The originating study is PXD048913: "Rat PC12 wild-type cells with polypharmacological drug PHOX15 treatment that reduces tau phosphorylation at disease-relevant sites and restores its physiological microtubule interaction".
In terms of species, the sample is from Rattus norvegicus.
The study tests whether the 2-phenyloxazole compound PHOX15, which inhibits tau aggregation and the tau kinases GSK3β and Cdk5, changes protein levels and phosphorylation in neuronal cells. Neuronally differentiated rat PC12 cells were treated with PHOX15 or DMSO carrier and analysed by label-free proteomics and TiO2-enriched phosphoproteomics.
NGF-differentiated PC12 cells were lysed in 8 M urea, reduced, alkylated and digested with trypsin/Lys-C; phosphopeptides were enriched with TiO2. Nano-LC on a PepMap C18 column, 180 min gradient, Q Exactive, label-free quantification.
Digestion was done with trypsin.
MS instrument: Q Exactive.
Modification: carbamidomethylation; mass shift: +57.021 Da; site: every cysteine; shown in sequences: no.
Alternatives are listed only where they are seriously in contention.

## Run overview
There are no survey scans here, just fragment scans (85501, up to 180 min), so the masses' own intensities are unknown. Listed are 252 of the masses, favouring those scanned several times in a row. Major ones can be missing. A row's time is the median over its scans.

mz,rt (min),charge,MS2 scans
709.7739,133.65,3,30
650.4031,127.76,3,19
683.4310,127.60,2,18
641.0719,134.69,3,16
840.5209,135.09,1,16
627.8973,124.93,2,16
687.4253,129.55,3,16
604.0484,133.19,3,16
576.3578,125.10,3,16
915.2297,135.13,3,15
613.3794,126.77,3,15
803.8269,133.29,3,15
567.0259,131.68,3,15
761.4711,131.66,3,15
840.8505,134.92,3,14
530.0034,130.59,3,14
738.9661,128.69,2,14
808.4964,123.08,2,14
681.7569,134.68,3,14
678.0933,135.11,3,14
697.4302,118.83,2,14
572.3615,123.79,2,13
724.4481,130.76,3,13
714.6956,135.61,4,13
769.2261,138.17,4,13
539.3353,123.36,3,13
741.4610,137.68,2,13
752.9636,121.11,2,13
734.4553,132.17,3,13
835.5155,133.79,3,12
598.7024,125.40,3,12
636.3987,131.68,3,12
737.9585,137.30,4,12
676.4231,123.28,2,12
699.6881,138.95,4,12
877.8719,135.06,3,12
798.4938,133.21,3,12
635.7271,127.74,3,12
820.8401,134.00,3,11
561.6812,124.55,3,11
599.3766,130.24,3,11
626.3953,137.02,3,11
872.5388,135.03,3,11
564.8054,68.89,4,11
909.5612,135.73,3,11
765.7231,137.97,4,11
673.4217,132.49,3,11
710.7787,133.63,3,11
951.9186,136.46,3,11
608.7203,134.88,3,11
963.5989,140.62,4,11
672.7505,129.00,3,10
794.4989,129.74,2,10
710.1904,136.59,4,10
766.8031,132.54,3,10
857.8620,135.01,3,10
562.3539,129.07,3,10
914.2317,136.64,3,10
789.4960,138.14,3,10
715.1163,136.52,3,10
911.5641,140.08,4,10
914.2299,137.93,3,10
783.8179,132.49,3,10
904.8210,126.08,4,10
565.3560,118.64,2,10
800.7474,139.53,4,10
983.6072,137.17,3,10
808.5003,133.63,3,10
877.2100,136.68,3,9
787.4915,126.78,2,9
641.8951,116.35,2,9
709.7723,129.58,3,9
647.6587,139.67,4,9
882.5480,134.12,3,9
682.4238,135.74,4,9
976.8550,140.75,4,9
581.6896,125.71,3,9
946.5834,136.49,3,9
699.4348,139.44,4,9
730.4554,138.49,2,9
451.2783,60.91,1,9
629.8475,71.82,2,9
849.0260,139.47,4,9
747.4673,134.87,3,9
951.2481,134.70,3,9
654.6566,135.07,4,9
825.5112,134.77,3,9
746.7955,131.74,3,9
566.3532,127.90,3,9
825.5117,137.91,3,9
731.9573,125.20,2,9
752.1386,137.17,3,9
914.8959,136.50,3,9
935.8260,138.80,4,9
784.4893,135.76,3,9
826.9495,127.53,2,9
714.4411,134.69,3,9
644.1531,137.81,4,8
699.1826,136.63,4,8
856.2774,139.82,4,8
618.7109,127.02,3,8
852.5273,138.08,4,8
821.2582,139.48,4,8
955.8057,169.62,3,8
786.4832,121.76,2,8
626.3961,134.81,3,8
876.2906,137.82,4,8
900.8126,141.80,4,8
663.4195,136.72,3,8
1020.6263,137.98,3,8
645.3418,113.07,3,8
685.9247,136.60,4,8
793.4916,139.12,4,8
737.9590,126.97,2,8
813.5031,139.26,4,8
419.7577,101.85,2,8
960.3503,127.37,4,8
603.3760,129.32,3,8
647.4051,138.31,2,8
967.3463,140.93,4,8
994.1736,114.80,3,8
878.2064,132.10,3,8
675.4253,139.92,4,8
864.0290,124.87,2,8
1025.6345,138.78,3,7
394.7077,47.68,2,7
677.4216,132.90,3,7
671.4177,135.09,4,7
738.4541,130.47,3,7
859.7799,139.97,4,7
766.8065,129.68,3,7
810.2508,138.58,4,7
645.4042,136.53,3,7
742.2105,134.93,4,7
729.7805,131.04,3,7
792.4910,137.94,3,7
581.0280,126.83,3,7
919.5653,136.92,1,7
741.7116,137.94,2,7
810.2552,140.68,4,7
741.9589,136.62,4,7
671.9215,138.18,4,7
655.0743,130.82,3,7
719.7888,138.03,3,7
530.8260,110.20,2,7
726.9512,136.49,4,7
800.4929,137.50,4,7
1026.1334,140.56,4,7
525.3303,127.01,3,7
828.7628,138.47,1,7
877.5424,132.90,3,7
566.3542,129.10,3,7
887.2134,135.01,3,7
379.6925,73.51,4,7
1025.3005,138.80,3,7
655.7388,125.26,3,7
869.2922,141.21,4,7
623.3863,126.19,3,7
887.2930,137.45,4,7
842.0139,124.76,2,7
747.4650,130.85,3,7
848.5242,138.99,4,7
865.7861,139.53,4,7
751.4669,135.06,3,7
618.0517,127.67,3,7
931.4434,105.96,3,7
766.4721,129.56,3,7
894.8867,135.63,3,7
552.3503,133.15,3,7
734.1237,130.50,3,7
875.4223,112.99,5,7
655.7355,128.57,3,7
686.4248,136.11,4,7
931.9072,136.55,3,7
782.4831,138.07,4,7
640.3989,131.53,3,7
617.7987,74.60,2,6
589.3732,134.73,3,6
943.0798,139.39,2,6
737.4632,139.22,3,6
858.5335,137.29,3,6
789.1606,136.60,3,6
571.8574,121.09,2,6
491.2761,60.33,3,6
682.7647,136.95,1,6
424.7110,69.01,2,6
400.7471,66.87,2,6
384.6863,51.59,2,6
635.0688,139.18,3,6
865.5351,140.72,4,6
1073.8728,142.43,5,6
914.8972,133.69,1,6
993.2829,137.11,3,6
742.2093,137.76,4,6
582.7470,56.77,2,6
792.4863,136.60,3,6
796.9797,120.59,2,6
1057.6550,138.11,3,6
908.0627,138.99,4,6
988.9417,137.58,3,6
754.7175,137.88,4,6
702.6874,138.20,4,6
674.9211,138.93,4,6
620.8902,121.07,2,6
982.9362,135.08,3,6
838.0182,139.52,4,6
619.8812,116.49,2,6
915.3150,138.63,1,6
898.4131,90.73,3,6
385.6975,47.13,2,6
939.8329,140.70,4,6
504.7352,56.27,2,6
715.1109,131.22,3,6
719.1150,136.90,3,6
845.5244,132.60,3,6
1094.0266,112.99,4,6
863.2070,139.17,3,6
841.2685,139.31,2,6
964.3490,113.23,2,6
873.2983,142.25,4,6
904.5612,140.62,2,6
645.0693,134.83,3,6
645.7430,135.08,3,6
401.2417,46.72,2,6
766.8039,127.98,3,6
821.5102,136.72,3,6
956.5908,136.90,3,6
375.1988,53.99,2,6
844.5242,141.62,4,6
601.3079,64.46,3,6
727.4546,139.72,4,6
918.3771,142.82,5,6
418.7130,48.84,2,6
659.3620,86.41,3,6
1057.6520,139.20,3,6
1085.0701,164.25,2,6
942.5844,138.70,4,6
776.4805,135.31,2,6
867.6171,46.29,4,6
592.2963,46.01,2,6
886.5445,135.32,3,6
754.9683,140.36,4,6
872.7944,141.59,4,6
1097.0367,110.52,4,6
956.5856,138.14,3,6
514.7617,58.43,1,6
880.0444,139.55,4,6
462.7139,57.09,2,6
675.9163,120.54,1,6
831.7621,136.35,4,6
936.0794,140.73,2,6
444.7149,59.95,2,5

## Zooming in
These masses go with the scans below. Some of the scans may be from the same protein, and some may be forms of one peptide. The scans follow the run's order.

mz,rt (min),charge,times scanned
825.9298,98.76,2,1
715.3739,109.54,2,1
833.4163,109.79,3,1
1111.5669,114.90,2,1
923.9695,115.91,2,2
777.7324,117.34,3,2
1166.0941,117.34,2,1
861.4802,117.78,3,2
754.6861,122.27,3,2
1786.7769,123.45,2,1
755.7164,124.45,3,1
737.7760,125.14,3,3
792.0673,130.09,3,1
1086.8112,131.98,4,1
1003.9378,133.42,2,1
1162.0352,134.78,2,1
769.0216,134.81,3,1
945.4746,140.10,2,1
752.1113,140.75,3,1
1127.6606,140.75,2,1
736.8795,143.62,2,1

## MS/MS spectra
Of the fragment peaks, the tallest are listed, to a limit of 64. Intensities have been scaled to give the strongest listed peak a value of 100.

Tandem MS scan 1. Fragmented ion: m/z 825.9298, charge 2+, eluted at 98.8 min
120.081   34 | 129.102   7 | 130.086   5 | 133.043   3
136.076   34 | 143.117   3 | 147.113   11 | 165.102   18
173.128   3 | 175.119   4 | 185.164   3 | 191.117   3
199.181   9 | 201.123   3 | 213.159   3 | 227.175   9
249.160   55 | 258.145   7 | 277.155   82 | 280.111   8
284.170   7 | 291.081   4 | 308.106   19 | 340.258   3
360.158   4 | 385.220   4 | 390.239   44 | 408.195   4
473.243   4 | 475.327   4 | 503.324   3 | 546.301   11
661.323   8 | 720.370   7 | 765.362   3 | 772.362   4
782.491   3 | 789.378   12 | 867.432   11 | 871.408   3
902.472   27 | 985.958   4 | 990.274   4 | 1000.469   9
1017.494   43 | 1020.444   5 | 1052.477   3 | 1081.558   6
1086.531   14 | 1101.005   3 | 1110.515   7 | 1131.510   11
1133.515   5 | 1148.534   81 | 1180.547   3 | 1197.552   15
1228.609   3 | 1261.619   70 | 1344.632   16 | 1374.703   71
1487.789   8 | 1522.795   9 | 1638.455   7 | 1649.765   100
What it could be:
1) YLLLMDLQDRNEK (confidence 99%)
From: NADP-dependent malic enzyme (Me1, P13697)
Ions assigned: 129.102 (y1-H2O), 130.086 (y1-NH3), 136.076 (Imm-Y), 147.113 (y1), 199.181 (internal-LL-CO), 227.175 (internal-LL), 249.160 (a2), 258.145 (y2-H2O), 277.155 (b2), 340.258 (internal-LLL), 360.158 (internal-LMD), 390.239 (b3), 473.243 (internal-LLMD), 475.327 (a4), 503.324 (b4), 546.301 (y4), 661.323 (y5), 772.362 (y6-NH3), 789.378 (y6), 902.472 (y7), 1000.469 (y8-NH3), 1017.494 (y8), 1131.510 (y9-NH3), 1148.534 (y9), 1261.619 (y10), 1374.703 (y11), 1487.789 (y12)
Probable second peptide in the scan: FCFSNEFSTFTHK (2+, m/z 826.36): 284.170 (y2), 308.106 (b2), 385.220 (y3), 720.370 (y6), 867.432 (y7), 1110.515 (y9), 1197.552 (y10)

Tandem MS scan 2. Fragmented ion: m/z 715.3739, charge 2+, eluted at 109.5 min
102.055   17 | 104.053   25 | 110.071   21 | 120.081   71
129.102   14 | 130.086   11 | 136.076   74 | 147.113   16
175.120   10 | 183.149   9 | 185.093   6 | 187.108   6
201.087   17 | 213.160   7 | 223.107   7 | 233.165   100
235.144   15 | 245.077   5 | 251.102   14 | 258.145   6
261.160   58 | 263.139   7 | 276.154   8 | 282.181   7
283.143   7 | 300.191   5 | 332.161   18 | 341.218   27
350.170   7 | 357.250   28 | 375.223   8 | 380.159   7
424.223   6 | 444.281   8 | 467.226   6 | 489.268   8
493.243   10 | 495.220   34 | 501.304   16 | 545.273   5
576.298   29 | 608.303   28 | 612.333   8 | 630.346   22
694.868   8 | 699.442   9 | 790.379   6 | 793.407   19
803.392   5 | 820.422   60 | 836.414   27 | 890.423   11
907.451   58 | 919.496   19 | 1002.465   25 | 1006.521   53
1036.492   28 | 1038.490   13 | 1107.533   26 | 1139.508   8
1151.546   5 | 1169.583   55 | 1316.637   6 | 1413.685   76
What it could be:
1) LFYSVLMSNVEK (confidence 99%)
From: NADP-dependent malic enzyme (Me1, P13697)
Ions assigned: 102.055 (Imm-E), 104.053 (Imm-M), 120.081 (Imm-F), 129.102 (y1-H2O), 130.086 (y1-NH3), 136.076 (Imm-Y), 147.113 (y1), 187.108 (internal-SV), 213.160 (internal-VL), 223.107 (internal-YS-CO), 233.165 (a2), 251.102 (internal-YS), 258.145 (y2-H2O), 261.160 (b2), 276.154 (y2), 282.181 (internal-SVL-H2O), 300.191 (internal-SVL), 332.161 (internal-LMS), 350.170 (internal-YSV), 375.223 (y3), 424.223 (b3), 489.268 (y4), 493.243 (b4-H2O), 576.298 (y5), 803.392 (y7-NH3), 820.422 (y7), 919.496 (y8), 1006.521 (y9), 1038.490 (b9-NH3), 1169.583 (y10), 1316.637 (y11)

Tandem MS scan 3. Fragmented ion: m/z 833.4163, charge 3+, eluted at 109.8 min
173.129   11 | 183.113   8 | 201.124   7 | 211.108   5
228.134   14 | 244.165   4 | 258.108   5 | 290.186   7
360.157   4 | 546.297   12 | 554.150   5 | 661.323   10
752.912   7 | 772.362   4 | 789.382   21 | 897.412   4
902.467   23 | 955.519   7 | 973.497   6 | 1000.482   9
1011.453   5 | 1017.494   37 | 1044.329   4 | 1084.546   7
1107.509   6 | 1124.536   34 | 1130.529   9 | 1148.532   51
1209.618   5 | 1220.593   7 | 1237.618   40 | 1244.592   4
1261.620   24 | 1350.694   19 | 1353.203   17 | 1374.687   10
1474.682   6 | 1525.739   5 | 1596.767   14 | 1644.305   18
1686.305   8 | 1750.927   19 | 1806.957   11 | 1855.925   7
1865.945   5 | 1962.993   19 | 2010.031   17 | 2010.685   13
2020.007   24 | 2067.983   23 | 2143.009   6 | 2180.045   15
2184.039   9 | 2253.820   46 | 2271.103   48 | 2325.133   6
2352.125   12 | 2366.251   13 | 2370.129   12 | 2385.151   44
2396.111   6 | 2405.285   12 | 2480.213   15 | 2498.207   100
Against scan 1, the neutral mass is about 847.38 Da heavier. The peaks in common include scan 1's y4, y5, y6, y7, y8, y9, y10 and y11. Shifted by that mass: that scan's b2 to 1124.536 (b9 here), b3 to 1237.618 (b10 here), b4 to 1350.694 (b11 here).
What it could be:
1) LNSDFDRYLLLMDLQDRNEK (confidence 99%)
From: NADP-dependent malic enzyme (Me1, P13697)
Ions assigned: 211.108 (b2-NH3), 228.134 (b2), 360.157 (internal-LMD), 546.297 (y4), 661.323 (y5), 772.362 (y6-NH3), 789.382 (y6), 902.467 (y7), 1011.453 (b8), 1017.494 (y8), 1107.509 (b9-NH3), 1124.536 (b9), 1130.529 (y9-H2O), 1148.532 (y9), 1209.618 (a10), 1220.593 (b10-NH3), 1237.618 (b10), 1244.592 (y10-NH3), 1261.620 (y10), 1350.694 (b11), 1374.687 (y11), 1596.767 (b13), 1806.957 (y14), 2271.103 (y18), 2352.125 (b19), 2385.151 (y19)
Probable second peptide in the scan: SLDPSRLPGINCGPDFTPSFANLGRPTLSSR (4+, m/z 833.17): 201.124 (b2), 1750.927 (y16), 1865.945 (y17), 1962.993 (y18), 2180.045 (y20)

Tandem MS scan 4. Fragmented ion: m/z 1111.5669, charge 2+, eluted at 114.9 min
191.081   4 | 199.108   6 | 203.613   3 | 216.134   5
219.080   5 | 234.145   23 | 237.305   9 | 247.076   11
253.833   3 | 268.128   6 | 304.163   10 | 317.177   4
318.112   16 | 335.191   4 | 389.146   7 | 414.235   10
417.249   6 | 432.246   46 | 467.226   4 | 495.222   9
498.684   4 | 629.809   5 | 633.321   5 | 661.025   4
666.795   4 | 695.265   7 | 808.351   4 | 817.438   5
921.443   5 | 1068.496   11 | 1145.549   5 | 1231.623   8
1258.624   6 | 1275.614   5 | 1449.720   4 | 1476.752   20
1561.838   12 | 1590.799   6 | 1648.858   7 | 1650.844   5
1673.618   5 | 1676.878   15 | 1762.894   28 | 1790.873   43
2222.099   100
What it could be:
1) DMAAFNERPIIFALSNPTSK (confidence 99%)
From: NADP-dependent malic enzyme (Me1, P13697)
Ions assigned: 199.108 (internal-PT), 216.134 (y2-H2O), 219.080 (a2), 234.145 (y2), 247.076 (b2), 317.177 (y3-H2O), 318.112 (b3), 335.191 (y3), 389.146 (b4), 414.235 (y4-H2O), 432.246 (y4), 629.809 (b11++), 633.321 (y6), 817.438 (y8), 1145.549 (b10), 1258.624 (b11), 1476.752 (b13), 1648.858 (a15), 1676.878 (b15), 1762.894 (a16), 1790.873 (b16)

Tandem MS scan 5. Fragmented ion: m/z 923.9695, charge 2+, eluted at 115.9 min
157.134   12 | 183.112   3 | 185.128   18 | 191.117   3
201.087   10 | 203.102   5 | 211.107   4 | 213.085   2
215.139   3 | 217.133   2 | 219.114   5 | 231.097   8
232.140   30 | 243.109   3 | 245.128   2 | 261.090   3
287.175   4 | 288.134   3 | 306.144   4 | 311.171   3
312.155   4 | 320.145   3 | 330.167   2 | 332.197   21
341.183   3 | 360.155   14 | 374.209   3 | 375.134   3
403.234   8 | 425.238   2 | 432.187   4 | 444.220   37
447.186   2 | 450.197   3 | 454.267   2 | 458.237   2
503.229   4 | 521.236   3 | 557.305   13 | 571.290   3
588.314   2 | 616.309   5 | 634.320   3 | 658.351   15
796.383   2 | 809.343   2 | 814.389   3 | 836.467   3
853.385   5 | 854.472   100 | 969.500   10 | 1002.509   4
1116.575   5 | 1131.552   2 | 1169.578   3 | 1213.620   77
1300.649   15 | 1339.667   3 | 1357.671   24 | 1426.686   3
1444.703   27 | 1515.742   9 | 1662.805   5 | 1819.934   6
What it could be:
1) AIFASGSPFDPVTLPDGR (confidence 99%)
From: NADP-dependent malic enzyme (Me1, P13697)
Ions assigned: 157.134 (a2), 185.128 (b2), 191.117 (internal-FA-CO), 213.085 (internal-DP), 215.139 (internal-TL), 217.133 (internal-PF-CO), 219.114 (internal-FA), 232.140 (y2), 245.128 (internal-PF), 288.134 (internal-FAS-H2O), 306.144 (internal-FAS), 312.155 (internal-DPV), 332.197 (b3), 360.155 (internal-PFD), 403.234 (b4), 444.220 (y4), 447.186 (internal-SPFD), 557.305 (y5), 616.309 (b7-H2O), 634.320 (b7), 658.351 (y6), 836.467 (y8-H2O), 854.472 (y8), 969.500 (y9), 1116.575 (y10), 1213.620 (y11), 1300.649 (y12), 1339.667 (y13-H2O), 1357.671 (y13), 1426.686 (y14-H2O), 1444.703 (y14), 1515.742 (y15), 1662.805 (y16)

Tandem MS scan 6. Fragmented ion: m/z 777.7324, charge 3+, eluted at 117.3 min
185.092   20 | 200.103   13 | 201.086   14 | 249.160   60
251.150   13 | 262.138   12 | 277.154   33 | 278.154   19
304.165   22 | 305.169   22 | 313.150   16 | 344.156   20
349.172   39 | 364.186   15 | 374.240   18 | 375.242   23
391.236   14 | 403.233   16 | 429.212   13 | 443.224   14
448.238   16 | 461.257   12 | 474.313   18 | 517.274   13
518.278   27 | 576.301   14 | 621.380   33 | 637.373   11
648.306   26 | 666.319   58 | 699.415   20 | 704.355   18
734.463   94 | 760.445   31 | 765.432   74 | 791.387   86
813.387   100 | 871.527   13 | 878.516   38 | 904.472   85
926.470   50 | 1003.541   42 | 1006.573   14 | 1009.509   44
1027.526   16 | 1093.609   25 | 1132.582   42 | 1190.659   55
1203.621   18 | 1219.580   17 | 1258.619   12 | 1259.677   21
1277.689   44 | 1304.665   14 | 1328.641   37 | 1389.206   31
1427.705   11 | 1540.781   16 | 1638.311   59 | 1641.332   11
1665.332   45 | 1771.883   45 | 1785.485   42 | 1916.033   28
What it could be:
1) HINDSVFLTTAEVISQQVSDK (confidence 99%)
From: NADP-dependent malic enzyme (Me1, P13697)
Ions assigned: 251.150 (b2), 262.138 (y2), 344.156 (internal-SQQ), 349.172 (y3), 443.224 (internal-SQQV), 448.238 (y4), 576.301 (y5), 648.306 (b6-H2O), 666.319 (b6), 704.355 (y6), 791.387 (y7), 813.387 (b7), 904.472 (y8), 926.470 (b8), 1003.541 (y9), 1009.509 (b9-H2O), 1027.526 (b9), 1132.582 (y10), 1203.621 (y11), 1304.665 (y12), 1328.641 (b12), 1427.705 (b13), 1540.781 (b14)
Probable second peptide in the scan: LYSPSQIGAFVLMK (2+, m/z 777.42): 277.154 (b2), 278.154 (y2), 364.186 (b3), 391.236 (y3), 637.373 (y5), 765.432 (y7), 878.516 (y8), 1006.573 (y9), 1093.609 (y10), 1190.659 (y11), 1277.689 (y12)

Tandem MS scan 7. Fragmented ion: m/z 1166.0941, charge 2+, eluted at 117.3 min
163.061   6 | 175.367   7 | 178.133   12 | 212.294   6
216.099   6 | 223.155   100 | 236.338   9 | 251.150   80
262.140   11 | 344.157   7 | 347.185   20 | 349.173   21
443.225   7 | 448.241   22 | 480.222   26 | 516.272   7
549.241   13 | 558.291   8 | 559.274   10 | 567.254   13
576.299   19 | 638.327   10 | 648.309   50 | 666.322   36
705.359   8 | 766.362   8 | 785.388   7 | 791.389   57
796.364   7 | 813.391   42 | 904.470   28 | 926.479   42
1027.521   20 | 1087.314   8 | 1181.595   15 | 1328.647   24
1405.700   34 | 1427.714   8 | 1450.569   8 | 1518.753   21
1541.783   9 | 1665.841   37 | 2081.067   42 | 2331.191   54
The same neutral mass as scan 6, in a different charge state and at about the same time. The peaks in common include that scan's b12, b13, y2, y3, y4, y5, y7 and y8.
What it could be:
1) HINDSVFLTTAEVISQQVSDK (confidence 99%)
From: NADP-dependent malic enzyme (Me1, P13697)
Ions assigned: 216.099 (internal-SQ), 223.155 (a2), 251.150 (b2), 262.140 (y2), 344.157 (internal-SQQ), 347.185 (b3-H2O), 349.173 (y3), 443.225 (internal-SQQV), 448.241 (y4), 480.222 (b4), 549.241 (b5-H2O), 558.291 (y5-H2O), 559.274 (y5-NH3), 567.254 (b5), 576.299 (y5), 638.327 (a6), 648.309 (b6-H2O), 666.322 (b6), 705.359 (b13-H2O++), 791.389 (y7), 796.364 (b7-NH3), 813.391 (b7), 904.470 (y8), 926.479 (b8), 1027.521 (b9), 1181.595 (b11-H2O), 1328.647 (b12), 1405.700 (y13), 1427.714 (b13), 2081.067 (y19), 2331.191 (prec)

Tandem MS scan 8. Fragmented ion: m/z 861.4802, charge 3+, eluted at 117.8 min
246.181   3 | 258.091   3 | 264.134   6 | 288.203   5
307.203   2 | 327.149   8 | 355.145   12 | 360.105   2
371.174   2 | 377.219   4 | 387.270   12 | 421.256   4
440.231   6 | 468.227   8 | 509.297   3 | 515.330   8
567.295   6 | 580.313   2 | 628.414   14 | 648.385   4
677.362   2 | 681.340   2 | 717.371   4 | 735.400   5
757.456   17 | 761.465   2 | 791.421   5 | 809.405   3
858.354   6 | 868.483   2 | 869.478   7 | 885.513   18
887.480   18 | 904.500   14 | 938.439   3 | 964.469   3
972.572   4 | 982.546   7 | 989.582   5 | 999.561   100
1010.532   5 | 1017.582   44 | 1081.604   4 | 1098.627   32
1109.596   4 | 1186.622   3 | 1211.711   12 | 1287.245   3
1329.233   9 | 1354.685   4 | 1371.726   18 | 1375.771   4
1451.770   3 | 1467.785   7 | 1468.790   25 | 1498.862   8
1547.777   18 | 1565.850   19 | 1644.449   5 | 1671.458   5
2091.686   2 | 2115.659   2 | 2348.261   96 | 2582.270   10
What it could be:
1) QQLNIHGLLPPCIVNQEIQVLR (confidence 99%)
From: a variant or close relative of NADP-dependent malic enzyme (Me1, P13697)
Ions assigned: 258.091 (internal-PC), 288.203 (y2), 355.145 (internal-PPC), 371.174 (internal-PCI), 387.270 (y3), 421.256 (internal-IHGL), 468.227 (internal-LPPC), 509.297 (b9++), 515.330 (y4), 567.295 (internal-PPCIV), 580.313 (b5-NH3), 628.414 (y5), 677.362 (b12-H2O++), 681.340 (internal-PPCIVN), 717.371 (b6-NH3), 757.456 (y6), 791.421 (b7), 868.483 (y7-NH3), 885.513 (y7), 887.480 (b8-NH3), 904.500 (b8), 982.546 (y8-NH3), 999.561 (y8), 1017.582 (b9), 1081.604 (y9-NH3), 1098.627 (y9), 1354.685 (b12-NH3), 1371.726 (b12), 1451.770 (y12-NH3), 1467.785 (b13-NH3), 1468.790 (y12), 1565.850 (y13)

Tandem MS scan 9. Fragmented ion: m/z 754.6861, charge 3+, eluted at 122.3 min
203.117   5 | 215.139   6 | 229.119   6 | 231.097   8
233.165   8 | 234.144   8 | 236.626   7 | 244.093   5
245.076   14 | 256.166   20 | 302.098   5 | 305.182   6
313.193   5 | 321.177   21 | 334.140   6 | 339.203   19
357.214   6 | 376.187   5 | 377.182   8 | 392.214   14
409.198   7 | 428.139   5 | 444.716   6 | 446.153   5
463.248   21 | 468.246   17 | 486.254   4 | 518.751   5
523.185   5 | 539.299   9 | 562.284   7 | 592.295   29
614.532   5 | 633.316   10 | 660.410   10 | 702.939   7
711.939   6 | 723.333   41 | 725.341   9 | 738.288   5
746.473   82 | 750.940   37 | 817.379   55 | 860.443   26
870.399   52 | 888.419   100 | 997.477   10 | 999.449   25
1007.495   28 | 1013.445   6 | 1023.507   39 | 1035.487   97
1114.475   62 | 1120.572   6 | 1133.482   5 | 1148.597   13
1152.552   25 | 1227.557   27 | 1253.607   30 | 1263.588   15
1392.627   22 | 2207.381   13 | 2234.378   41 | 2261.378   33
What it could be:
1) VRGPEYDAFLDEFMEAASSK (confidence 99%)
From: NADP-dependent malic enzyme (Me1, P13697)
Ions assigned: 229.119 (internal-LD), 234.144 (y2), 245.076 (internal-DE), 313.193 (b3), 321.177 (y3), 334.140 (internal-DAF), 376.187 (internal-FLD), 392.214 (y4), 409.198 (b7++), 444.716 (b8++), 463.248 (y5), 523.185 (internal-DEFM), 539.299 (b5), 592.295 (y6), 723.333 (y7), 817.379 (b7), 870.399 (y8), 888.419 (b8), 999.449 (y9), 1007.495 (a9), 1035.487 (b9), 1114.475 (y10), 1227.557 (y11), 1263.588 (b11), 1392.627 (b12)

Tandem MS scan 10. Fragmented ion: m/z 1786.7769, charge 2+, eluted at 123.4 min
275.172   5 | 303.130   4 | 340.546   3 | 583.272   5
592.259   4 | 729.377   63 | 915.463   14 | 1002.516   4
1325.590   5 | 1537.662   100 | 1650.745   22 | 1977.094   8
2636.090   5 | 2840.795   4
What it could be:
1) EEFVSSQMYSTNYDQILPDCYSWPEEVQK (confidence 90%)
From: NADP-dependent malic enzyme (Me1, P13697)
Ions assigned: 275.172 (y2), 303.130 (internal-SSQ), 583.272 (internal-PEEVQ), 592.259 (b5), 729.377 (y6), 915.463 (y7), 1325.590 (y10), 1537.662 (y12), 1650.745 (y13)

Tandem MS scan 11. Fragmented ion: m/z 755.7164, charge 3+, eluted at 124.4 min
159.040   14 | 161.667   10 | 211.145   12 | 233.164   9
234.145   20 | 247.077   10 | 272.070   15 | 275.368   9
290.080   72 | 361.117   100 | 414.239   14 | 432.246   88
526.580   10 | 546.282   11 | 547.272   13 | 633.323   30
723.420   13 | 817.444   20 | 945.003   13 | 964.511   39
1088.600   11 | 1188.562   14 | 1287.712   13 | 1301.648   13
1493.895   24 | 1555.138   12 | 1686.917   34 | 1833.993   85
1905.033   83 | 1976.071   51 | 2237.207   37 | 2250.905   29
Relative to scan 4, the neutral mass is about 43.01 Da heavier. Shared peaks include scan 4's y2, y4, y6 and y8. Moved by the same mass: that scan's b2 to 290.080, b3 to 361.117, b10 to 1188.562, b11 to 1301.648.
What it could be:
1) (carb)-DMAAFNERPIIFALSNPTSK (confidence 90%)
From: NADP-dependent malic enzyme (Me1, P13697)
Ions assigned: 159.040 (b1), 211.145 (internal-PI), 234.145 (y2), 272.070 (b2-H2O), 290.080 (b2), 361.117 (b3), 414.239 (y4-H2O), 432.246 (y4), 546.282 (y5), 633.323 (y6), 817.444 (y8), 964.511 (y9), 1188.562 (b10), 1287.712 (y12), 1301.648 (b11), 1686.917 (y15), 1833.993 (y16), 1905.033 (y17), 1976.071 (y18)

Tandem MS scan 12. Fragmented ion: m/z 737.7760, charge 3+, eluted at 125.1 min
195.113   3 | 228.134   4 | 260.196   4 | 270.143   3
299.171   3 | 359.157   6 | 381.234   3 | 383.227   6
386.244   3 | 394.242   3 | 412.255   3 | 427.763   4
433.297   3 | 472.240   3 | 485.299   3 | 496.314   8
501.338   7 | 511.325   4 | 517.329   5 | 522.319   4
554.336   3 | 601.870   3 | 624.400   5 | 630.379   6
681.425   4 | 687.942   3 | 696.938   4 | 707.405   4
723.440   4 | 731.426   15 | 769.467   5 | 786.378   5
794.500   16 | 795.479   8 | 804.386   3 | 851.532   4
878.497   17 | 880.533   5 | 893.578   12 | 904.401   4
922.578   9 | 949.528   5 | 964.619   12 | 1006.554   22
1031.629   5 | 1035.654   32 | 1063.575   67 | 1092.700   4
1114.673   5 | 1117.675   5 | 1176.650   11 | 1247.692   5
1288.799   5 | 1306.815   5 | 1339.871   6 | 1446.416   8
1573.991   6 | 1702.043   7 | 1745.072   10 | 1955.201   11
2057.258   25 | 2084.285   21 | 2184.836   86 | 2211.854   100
What it could be:
1) IKPTALIGVAAIGGAFTEQILK (confidence 98%)
From: NADP-dependent malic enzyme (Me1, P13697)
Ions assigned: 228.134 (internal-GVA), 260.196 (y2), 270.143 (internal-PTA), 299.171 (internal-GVAA), 359.157 (internal-TEQ), 383.227 (internal-PTAL), 472.240 (internal-TEQI), 496.314 (internal-PTALI), 501.338 (y4), 511.325 (b5), 624.400 (b6), 630.379 (y5), 731.426 (y6), 794.500 (b8), 878.497 (y7), 893.578 (b9), 949.528 (y8), 964.619 (b10), 1006.554 (y9), 1035.654 (b11), 1063.575 (y10), 1176.650 (y11), 1247.692 (y12)

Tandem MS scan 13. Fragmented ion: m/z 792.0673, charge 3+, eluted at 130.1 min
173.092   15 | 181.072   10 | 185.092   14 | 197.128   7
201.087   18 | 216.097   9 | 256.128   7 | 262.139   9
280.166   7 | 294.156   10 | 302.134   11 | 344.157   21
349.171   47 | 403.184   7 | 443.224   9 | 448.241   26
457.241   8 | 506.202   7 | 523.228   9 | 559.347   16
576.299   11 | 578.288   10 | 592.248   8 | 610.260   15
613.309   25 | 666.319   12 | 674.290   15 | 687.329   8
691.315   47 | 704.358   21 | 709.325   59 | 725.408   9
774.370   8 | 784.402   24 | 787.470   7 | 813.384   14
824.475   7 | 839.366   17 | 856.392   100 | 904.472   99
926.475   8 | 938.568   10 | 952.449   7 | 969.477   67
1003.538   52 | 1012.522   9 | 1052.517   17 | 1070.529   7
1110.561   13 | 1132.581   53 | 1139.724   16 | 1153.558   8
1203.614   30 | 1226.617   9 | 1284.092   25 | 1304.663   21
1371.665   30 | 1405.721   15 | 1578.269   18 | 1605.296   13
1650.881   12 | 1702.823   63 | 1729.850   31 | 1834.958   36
Against scan 6, this peptide measures about 43.00 Da heavier. Recurring here: that scan's y4, y5, y6, y8, y9, y10, y11 and y12. Shifted by that mass: scan 6's b2 to 294.156, b6 to 709.325, b7 to 856.392, b8 to 969.477, b9 to 1070.529.
What it could be:
1) (carb)-HINDSVFLTTAEVISQQVSDK (confidence 85%)
From: NADP-dependent malic enzyme (Me1, P13697)
Ions assigned: 173.092 (internal-TA), 181.072 (b1), 201.087 (internal-AE), 216.097 (internal-SQ), 262.139 (y2), 294.156 (b2), 302.134 (internal-DSV), 344.157 (internal-SQQ), 349.171 (y3), 403.184 (internal-TTAE), 443.224 (internal-SQQV), 448.241 (y4), 457.241 (internal-ISQQ), 506.202 (b4-NH3), 523.228 (b4), 576.299 (y5), 592.248 (b5-H2O), 610.260 (b5), 687.329 (y6-NH3), 691.315 (b6-H2O), 704.358 (y6), 709.325 (b6), 774.370 (y7-NH3), 839.366 (b7-NH3), 856.392 (b7), 904.472 (y8), 926.475 (y17++), 952.449 (b8-NH3), 969.477 (b8), 1003.538 (y9), 1052.517 (b9-H2O), 1070.529 (b9), 1132.581 (y10), 1153.558 (b10-H2O), 1203.614 (y11), 1304.663 (y12), 1371.665 (b12), 1405.721 (y13), 1834.958 (y17-NH3)

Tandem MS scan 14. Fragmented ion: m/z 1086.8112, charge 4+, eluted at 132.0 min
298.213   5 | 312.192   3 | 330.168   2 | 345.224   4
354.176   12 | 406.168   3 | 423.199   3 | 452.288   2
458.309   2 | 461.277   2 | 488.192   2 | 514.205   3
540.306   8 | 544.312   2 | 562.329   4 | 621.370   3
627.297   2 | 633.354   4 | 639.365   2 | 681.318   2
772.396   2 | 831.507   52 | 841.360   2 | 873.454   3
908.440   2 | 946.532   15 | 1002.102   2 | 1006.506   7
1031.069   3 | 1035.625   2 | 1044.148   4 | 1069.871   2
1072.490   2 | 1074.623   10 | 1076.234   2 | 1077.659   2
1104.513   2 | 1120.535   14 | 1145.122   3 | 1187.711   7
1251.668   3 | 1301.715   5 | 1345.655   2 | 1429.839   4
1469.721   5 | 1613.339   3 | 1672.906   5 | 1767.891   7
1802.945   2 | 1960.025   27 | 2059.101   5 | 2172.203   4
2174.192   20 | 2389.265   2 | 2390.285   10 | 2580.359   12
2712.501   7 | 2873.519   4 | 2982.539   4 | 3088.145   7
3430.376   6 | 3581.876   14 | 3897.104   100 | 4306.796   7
What it could be:
1) LALYTACGGVNPQQCLPITLDVGTENEELLKDPLYIGLR (confidence 90%)
From: NADP-dependent malic enzyme (Me1, P13697)
Ions assigned: 298.213 (b3), 312.192 (internal-PIT), 330.168 (internal-TLD), 345.224 (y3), 354.176 (internal-PQQ), 458.309 (y4), 461.277 (b4), 514.205 (internal-PQQC), 544.312 (b5-H2O), 562.329 (b5), 621.370 (y5), 633.354 (b6), 639.365 (internal-PITLDV), 831.507 (y7), 946.532 (y8), 1006.506 (b10), 1074.623 (y9), 1120.535 (b11), 1187.711 (y10), 1345.655 (b13), 1429.839 (y12), 1672.906 (y14), 1767.891 (y32-NH3++), 1960.025 (y17), 2059.101 (y18), 2580.359 (y23-H2O), 2982.539 (y26-NH3)

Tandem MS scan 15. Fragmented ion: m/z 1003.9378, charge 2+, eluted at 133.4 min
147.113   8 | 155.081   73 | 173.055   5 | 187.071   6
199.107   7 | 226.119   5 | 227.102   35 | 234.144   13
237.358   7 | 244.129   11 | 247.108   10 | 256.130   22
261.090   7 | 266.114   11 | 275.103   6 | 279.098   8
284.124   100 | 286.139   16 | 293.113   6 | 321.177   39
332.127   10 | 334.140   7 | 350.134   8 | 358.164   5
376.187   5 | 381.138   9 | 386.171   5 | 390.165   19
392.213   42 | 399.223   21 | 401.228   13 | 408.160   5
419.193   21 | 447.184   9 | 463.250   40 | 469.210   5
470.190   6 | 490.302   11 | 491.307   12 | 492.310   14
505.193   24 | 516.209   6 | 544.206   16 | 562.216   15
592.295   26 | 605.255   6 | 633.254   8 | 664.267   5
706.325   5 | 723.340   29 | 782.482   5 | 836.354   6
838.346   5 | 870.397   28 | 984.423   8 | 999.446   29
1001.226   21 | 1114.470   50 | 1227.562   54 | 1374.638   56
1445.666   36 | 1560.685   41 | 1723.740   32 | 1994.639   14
Compared with scan 9, the neutral mass is about 255.18 Da lighter. The peaks in common include scan 9's y4, y5, y6, y7, y8, y9, y10 and y11. Moved by the same mass: scan 9's b5 to 284.124 (b3 here), b7 to 562.216 (b5 here), b8 to 633.254 (b6 here).
What it could be:
1) GPEYDAFLDEFMEAASSK (confidence 99%)
From: NADP-dependent malic enzyme (Me1, P13697)
Ions assigned: 147.113 (y1), 155.081 (b2), 187.071 (internal-DA), 199.107 (internal-PE-CO), 227.102 (internal-PE), 234.144 (y2), 256.130 (a3), 261.090 (internal-ME), 266.114 (b3-H2O), 275.103 (internal-EY-H2O), 279.098 (internal-YD), 284.124 (b3), 293.113 (internal-EY), 321.177 (y3), 332.127 (internal-MEA), 334.140 (internal-DAF), 350.134 (internal-YDA), 358.164 (internal-LDE), 376.187 (internal-FLD), 390.165 (internal-PEY), 392.213 (y4), 408.160 (internal-EFM), 419.193 (a4), 447.184 (b4), 463.250 (y5), 505.193 (internal-PEYD), 544.206 (b5-H2O), 562.216 (b5), 592.295 (y6), 605.255 (a6), 633.254 (b6), 723.340 (y7), 870.397 (y8), 999.446 (y9), 1114.470 (y10), 1227.562 (y11), 1374.638 (y12), 1445.666 (y13), 1560.685 (y14), 1723.740 (y15)

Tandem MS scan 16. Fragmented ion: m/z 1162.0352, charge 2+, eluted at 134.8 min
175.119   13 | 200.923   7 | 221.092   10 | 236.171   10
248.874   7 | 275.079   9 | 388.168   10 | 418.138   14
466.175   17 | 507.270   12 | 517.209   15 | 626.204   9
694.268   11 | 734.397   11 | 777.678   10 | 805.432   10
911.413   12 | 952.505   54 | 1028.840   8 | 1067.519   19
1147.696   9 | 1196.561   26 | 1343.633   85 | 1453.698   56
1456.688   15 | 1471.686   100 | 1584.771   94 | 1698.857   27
What it could be:
1) YGMNCLIQFEDFANLNAFR (confidence 99%)
From: NADP-dependent malic enzyme (Me1, P13697)
Ions assigned: 175.119 (y1), 221.092 (b2), 275.079 (internal-NC), 466.175 (b4), 507.270 (y4), 626.204 (b5), 734.397 (y6), 805.432 (y7), 952.505 (y8), 1067.519 (y9), 1196.561 (y10), 1343.633 (y11), 1453.698 (y12-H2O), 1471.686 (y12), 1584.771 (y13)

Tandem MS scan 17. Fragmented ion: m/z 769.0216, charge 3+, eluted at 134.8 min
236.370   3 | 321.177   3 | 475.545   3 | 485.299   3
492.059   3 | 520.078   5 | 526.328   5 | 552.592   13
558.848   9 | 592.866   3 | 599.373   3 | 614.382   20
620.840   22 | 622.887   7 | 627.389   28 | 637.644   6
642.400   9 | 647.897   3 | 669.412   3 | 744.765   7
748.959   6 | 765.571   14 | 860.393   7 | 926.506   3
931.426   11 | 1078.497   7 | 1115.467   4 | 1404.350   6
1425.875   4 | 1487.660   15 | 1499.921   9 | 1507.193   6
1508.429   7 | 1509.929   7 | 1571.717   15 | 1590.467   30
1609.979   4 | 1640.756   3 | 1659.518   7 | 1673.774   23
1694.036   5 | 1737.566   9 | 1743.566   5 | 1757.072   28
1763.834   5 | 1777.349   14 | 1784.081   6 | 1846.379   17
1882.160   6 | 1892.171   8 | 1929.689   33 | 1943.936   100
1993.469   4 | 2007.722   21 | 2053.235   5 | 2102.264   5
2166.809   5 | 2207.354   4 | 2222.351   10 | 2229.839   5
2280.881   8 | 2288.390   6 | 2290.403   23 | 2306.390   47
What it could be:
1) (carb)-VRGPEYDAFLDEFMEAASSK (confidence 25%)
From: NADP-dependent malic enzyme (Me1, P13697), if the peptide is right
Ions assigned: 321.177 (y3), 860.393 (b7), 931.426 (b8), 1078.497 (b9)

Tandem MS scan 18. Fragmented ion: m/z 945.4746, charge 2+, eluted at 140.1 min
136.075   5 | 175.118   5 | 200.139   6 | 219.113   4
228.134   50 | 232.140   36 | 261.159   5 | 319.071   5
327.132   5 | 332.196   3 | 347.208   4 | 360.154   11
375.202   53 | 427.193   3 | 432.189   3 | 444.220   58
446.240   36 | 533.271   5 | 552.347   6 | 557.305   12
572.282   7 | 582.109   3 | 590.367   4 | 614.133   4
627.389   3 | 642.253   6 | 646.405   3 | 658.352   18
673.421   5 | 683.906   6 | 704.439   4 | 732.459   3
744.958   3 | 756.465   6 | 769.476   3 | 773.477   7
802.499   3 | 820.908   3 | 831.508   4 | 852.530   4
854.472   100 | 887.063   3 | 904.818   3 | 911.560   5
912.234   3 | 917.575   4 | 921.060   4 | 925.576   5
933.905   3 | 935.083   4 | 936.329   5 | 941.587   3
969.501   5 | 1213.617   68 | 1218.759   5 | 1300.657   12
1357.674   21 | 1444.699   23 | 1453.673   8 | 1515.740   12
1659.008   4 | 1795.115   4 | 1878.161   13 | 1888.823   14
Relative to scan 5, the neutral mass is about 43.01 Da heavier. The peaks in common include that scan's y6, y8, y9, y11, y12, y13, y14 and y15. Moved by the same mass: scan 5's b2 to 228.134, b3 to 375.202, b4 to 446.240.
What it could be:
1) (carb)-AIFASGSPFDPVTLPDGR (confidence 90%)
From: NADP-dependent malic enzyme (Me1, P13697)
Ions assigned: 175.118 (y1), 200.139 (a2), 219.113 (internal-FA), 228.134 (b2), 232.140 (y2), 261.159 (internal-IF), 332.196 (internal-IFA), 347.208 (a3), 360.154 (internal-PFD), 375.202 (b3), 427.193 (y4-NH3), 444.220 (y4), 446.240 (b4), 533.271 (b5), 557.305 (y5), 572.282 (b6-H2O), 658.352 (y6), 854.472 (y8), 969.501 (y9), 1213.617 (y11), 1300.657 (y12), 1357.674 (y13), 1444.699 (y14), 1515.740 (y15)

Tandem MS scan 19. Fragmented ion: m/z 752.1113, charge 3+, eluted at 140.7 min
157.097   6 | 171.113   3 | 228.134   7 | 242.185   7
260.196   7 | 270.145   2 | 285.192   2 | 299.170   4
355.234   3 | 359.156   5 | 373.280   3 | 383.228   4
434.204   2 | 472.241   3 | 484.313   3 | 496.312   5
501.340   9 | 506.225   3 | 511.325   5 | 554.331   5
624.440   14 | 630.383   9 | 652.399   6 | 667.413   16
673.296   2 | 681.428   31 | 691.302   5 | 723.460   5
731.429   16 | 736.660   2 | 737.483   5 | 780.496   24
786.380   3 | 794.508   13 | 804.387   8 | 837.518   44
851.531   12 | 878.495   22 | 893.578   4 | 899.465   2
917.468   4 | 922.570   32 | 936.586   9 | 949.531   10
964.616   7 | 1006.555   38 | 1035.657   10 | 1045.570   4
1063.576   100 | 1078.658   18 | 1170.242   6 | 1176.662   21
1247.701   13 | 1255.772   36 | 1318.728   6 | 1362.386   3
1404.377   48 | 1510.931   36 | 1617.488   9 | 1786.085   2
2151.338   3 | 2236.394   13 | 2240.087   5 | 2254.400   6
Against scan 12, this peptide measures about 43.01 Da heavier. Recurring here: that scan's y5, y6, y7, y8, y9, y10, y11 and y12. Shifted by that mass: that scan's b5 to 554.331, b6 to 667.413, b8 to 837.518, b9 to 936.586, b11 to 1078.658.
What it could be:
1) (carb)-IKPTALIGVAAIGGAFTEQILK (confidence 90%)
From: NADP-dependent malic enzyme (Me1, P13697)
Ions assigned: 157.097 (b1), 171.113 (internal-IG), 228.134 (internal-GVA), 242.185 (y2-H2O), 260.196 (y2), 270.145 (internal-PTA), 285.192 (b2), 299.170 (internal-GVAA), 355.234 (internal-QIL), 359.156 (internal-TEQ), 373.280 (y3), 383.228 (internal-PTAL), 472.241 (internal-TEQI), 484.313 (y4-NH3), 496.312 (internal-PTALI), 501.340 (y4), 506.225 (internal-FTEQ), 554.331 (b5), 630.383 (y5), 667.413 (b6), 731.429 (y6), 780.496 (b7), 837.518 (b8), 878.495 (y7), 936.586 (b9), 949.531 (y8), 1006.555 (y9), 1045.570 (y10-H2O), 1063.576 (y10), 1078.658 (b11), 1176.662 (y11), 1247.701 (y12), 1318.728 (y13)

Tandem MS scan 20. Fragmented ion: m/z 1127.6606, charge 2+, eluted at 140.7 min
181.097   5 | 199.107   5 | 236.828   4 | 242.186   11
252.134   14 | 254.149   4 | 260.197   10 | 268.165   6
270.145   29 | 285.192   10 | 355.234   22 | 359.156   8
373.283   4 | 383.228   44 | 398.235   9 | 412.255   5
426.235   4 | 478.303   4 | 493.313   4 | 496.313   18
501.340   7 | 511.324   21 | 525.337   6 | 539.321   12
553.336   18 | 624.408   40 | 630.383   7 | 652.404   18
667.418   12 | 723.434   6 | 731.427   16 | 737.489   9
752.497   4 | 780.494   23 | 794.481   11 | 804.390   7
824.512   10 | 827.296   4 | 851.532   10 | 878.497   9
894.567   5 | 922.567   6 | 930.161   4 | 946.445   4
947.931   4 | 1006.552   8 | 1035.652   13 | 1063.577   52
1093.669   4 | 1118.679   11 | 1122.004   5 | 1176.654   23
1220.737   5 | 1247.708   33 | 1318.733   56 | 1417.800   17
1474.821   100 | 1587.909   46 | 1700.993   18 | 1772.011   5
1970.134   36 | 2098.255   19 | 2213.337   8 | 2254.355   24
The same neutral mass as scan 19, in a different charge state and at about the same time. Shared peaks include that scan's y5, y6, y7, y9, y10, y11, y12 and y13.
What it could be:
1) (carb)-IKPTALIGVAAIGGAFTEQILK (confidence 85%)
From: NADP-dependent malic enzyme (Me1, P13697)
Ions assigned: 181.097 (internal-PT-H2O), 199.107 (internal-PT), 242.186 (y2-H2O), 252.134 (internal-PTA-H2O), 260.197 (y2), 268.165 (b2-NH3), 270.145 (internal-PTA), 285.192 (b2), 355.234 (internal-QIL), 359.156 (internal-TEQ), 373.283 (y3), 383.228 (internal-PTAL), 496.313 (internal-PTALI), 501.340 (y4), 553.336 (internal-PTALIG), 630.383 (y5), 667.418 (b6), 731.427 (y6), 752.497 (a7), 780.494 (b7), 878.497 (y7), 1006.552 (y9), 1063.577 (y10), 1176.654 (y11), 1247.708 (y12), 1318.733 (y13), 1417.800 (y14), 1474.821 (y15), 1587.909 (y16), 1700.993 (y17), 1772.011 (y18), 1970.134 (y20), 2098.255 (y21)

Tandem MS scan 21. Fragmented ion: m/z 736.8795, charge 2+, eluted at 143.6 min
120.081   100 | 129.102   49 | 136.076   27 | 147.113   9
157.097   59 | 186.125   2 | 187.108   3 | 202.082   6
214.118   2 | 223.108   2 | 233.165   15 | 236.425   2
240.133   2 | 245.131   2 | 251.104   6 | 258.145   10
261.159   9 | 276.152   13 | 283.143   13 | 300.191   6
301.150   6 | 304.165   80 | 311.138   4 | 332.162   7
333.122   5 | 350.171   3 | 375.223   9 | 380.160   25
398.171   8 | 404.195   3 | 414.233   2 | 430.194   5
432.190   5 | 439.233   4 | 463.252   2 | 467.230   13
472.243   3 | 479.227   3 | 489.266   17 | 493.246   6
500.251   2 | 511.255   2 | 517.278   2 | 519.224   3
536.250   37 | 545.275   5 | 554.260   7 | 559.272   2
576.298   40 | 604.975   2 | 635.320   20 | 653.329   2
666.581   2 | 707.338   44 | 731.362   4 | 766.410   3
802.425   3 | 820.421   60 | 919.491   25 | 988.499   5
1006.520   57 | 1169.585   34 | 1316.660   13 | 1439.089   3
Against scan 2, this peptide measures about 43.01 Da heavier. Shared peaks include that scan's y3, y4, y5, y7, y8, y9, y10 and y11. Shifted by that mass: that scan's b2 to 304.165, b3 to 467.230.
What it could be:
1) (carb)-LFYSVLMSNVEK (confidence 90%)
From: NADP-dependent malic enzyme (Me1, P13697)
Ions assigned: 120.081 (Imm-F), 129.102 (a1), 136.076 (Imm-Y), 147.113 (y1), 157.097 (b1), 186.125 (internal-NV-CO), 187.108 (internal-SV), 202.082 (internal-SN), 214.118 (internal-NV), 223.108 (internal-YS-CO), 245.131 (internal-LM), 251.104 (internal-YS), 258.145 (y2-H2O), 276.152 (y2), 283.143 (internal-FY-CO), 300.191 (internal-SVL), 301.150 (internal-SNV), 304.165 (b2), 311.138 (internal-FY), 332.162 (internal-LMS), 333.122 (internal-MSN), 350.171 (internal-YSV), 375.223 (y3), 380.160 (internal-FYS-H2O), 398.171 (internal-FYS), 430.194 (internal-SNVE), 432.190 (internal-MSNV), 439.233 (a3), 463.252 (internal-YSVL), 467.230 (b3), 472.243 (y4-NH3), 489.266 (y4), 536.250 (b4-H2O), 554.260 (b4), 559.272 (y5-NH3), 576.298 (y5), 635.320 (b5-H2O), 653.329 (b5), 707.338 (y6), 766.410 (b6), 820.421 (y7), 919.491 (y8), 1006.520 (y9), 1169.585 (y10), 1316.660 (y11)

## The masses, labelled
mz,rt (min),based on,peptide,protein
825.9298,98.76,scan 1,YLLLMDLQDRNEK,Me1
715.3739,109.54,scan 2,LFYSVLMSNVEK,Me1
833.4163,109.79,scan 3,LNSDFDRYLLLMDLQDRNEK,Me1
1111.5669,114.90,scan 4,DMAAFNERPIIFALSNPTSK,Me1
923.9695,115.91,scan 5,AIFASGSPFDPVTLPDGR,Me1
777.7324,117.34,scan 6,HINDSVFLTTAEVISQQVSDK,Me1
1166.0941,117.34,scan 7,HINDSVFLTTAEVISQQVSDK,Me1
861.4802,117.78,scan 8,QQLNIHGLLPPCIVNQEIQVLR,a variant or close relative of Me1
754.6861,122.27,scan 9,VRGPEYDAFLDEFMEAASSK,Me1
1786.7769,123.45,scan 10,EEFVSSQMYSTNYDQILPDCYSWPEEVQK,Me1
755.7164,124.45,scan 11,(carb)-DMAAFNERPIIFALSNPTSK,Me1
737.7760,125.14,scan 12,IKPTALIGVAAIGGAFTEQILK,Me1
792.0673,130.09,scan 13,(carb)-HINDSVFLTTAEVISQQVSDK,Me1
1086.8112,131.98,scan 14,LALYTACGGVNPQQCLPITLDVGTENEELLKDPLYIGLR,Me1
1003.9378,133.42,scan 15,GPEYDAFLDEFMEAASSK,Me1
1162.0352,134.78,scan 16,YGMNCLIQFEDFANLNAFR,Me1
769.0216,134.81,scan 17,(carb)-VRGPEYDAFLDEFMEAASSK (only a guess),"Me1, if the peptide is right"
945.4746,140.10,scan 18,(carb)-AIFASGSPFDPVTLPDGR,Me1
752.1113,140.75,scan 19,(carb)-IKPTALIGVAAIGGAFTEQILK,Me1
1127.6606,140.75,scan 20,(carb)-IKPTALIGVAAIGGAFTEQILK,Me1
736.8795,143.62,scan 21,(carb)-LFYSVLMSNVEK,Me1

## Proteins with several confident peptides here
- Scans 1, 2, 3, 4, 5, 6, 7, 8, 9, 10, 11, 12, 13, 14, 15, 16, 18, 19, 20 and 21: 13 peptides of NADP-dependent malic enzyme (Me1, P13697) or of its close relatives. Scan 17 may belong here too.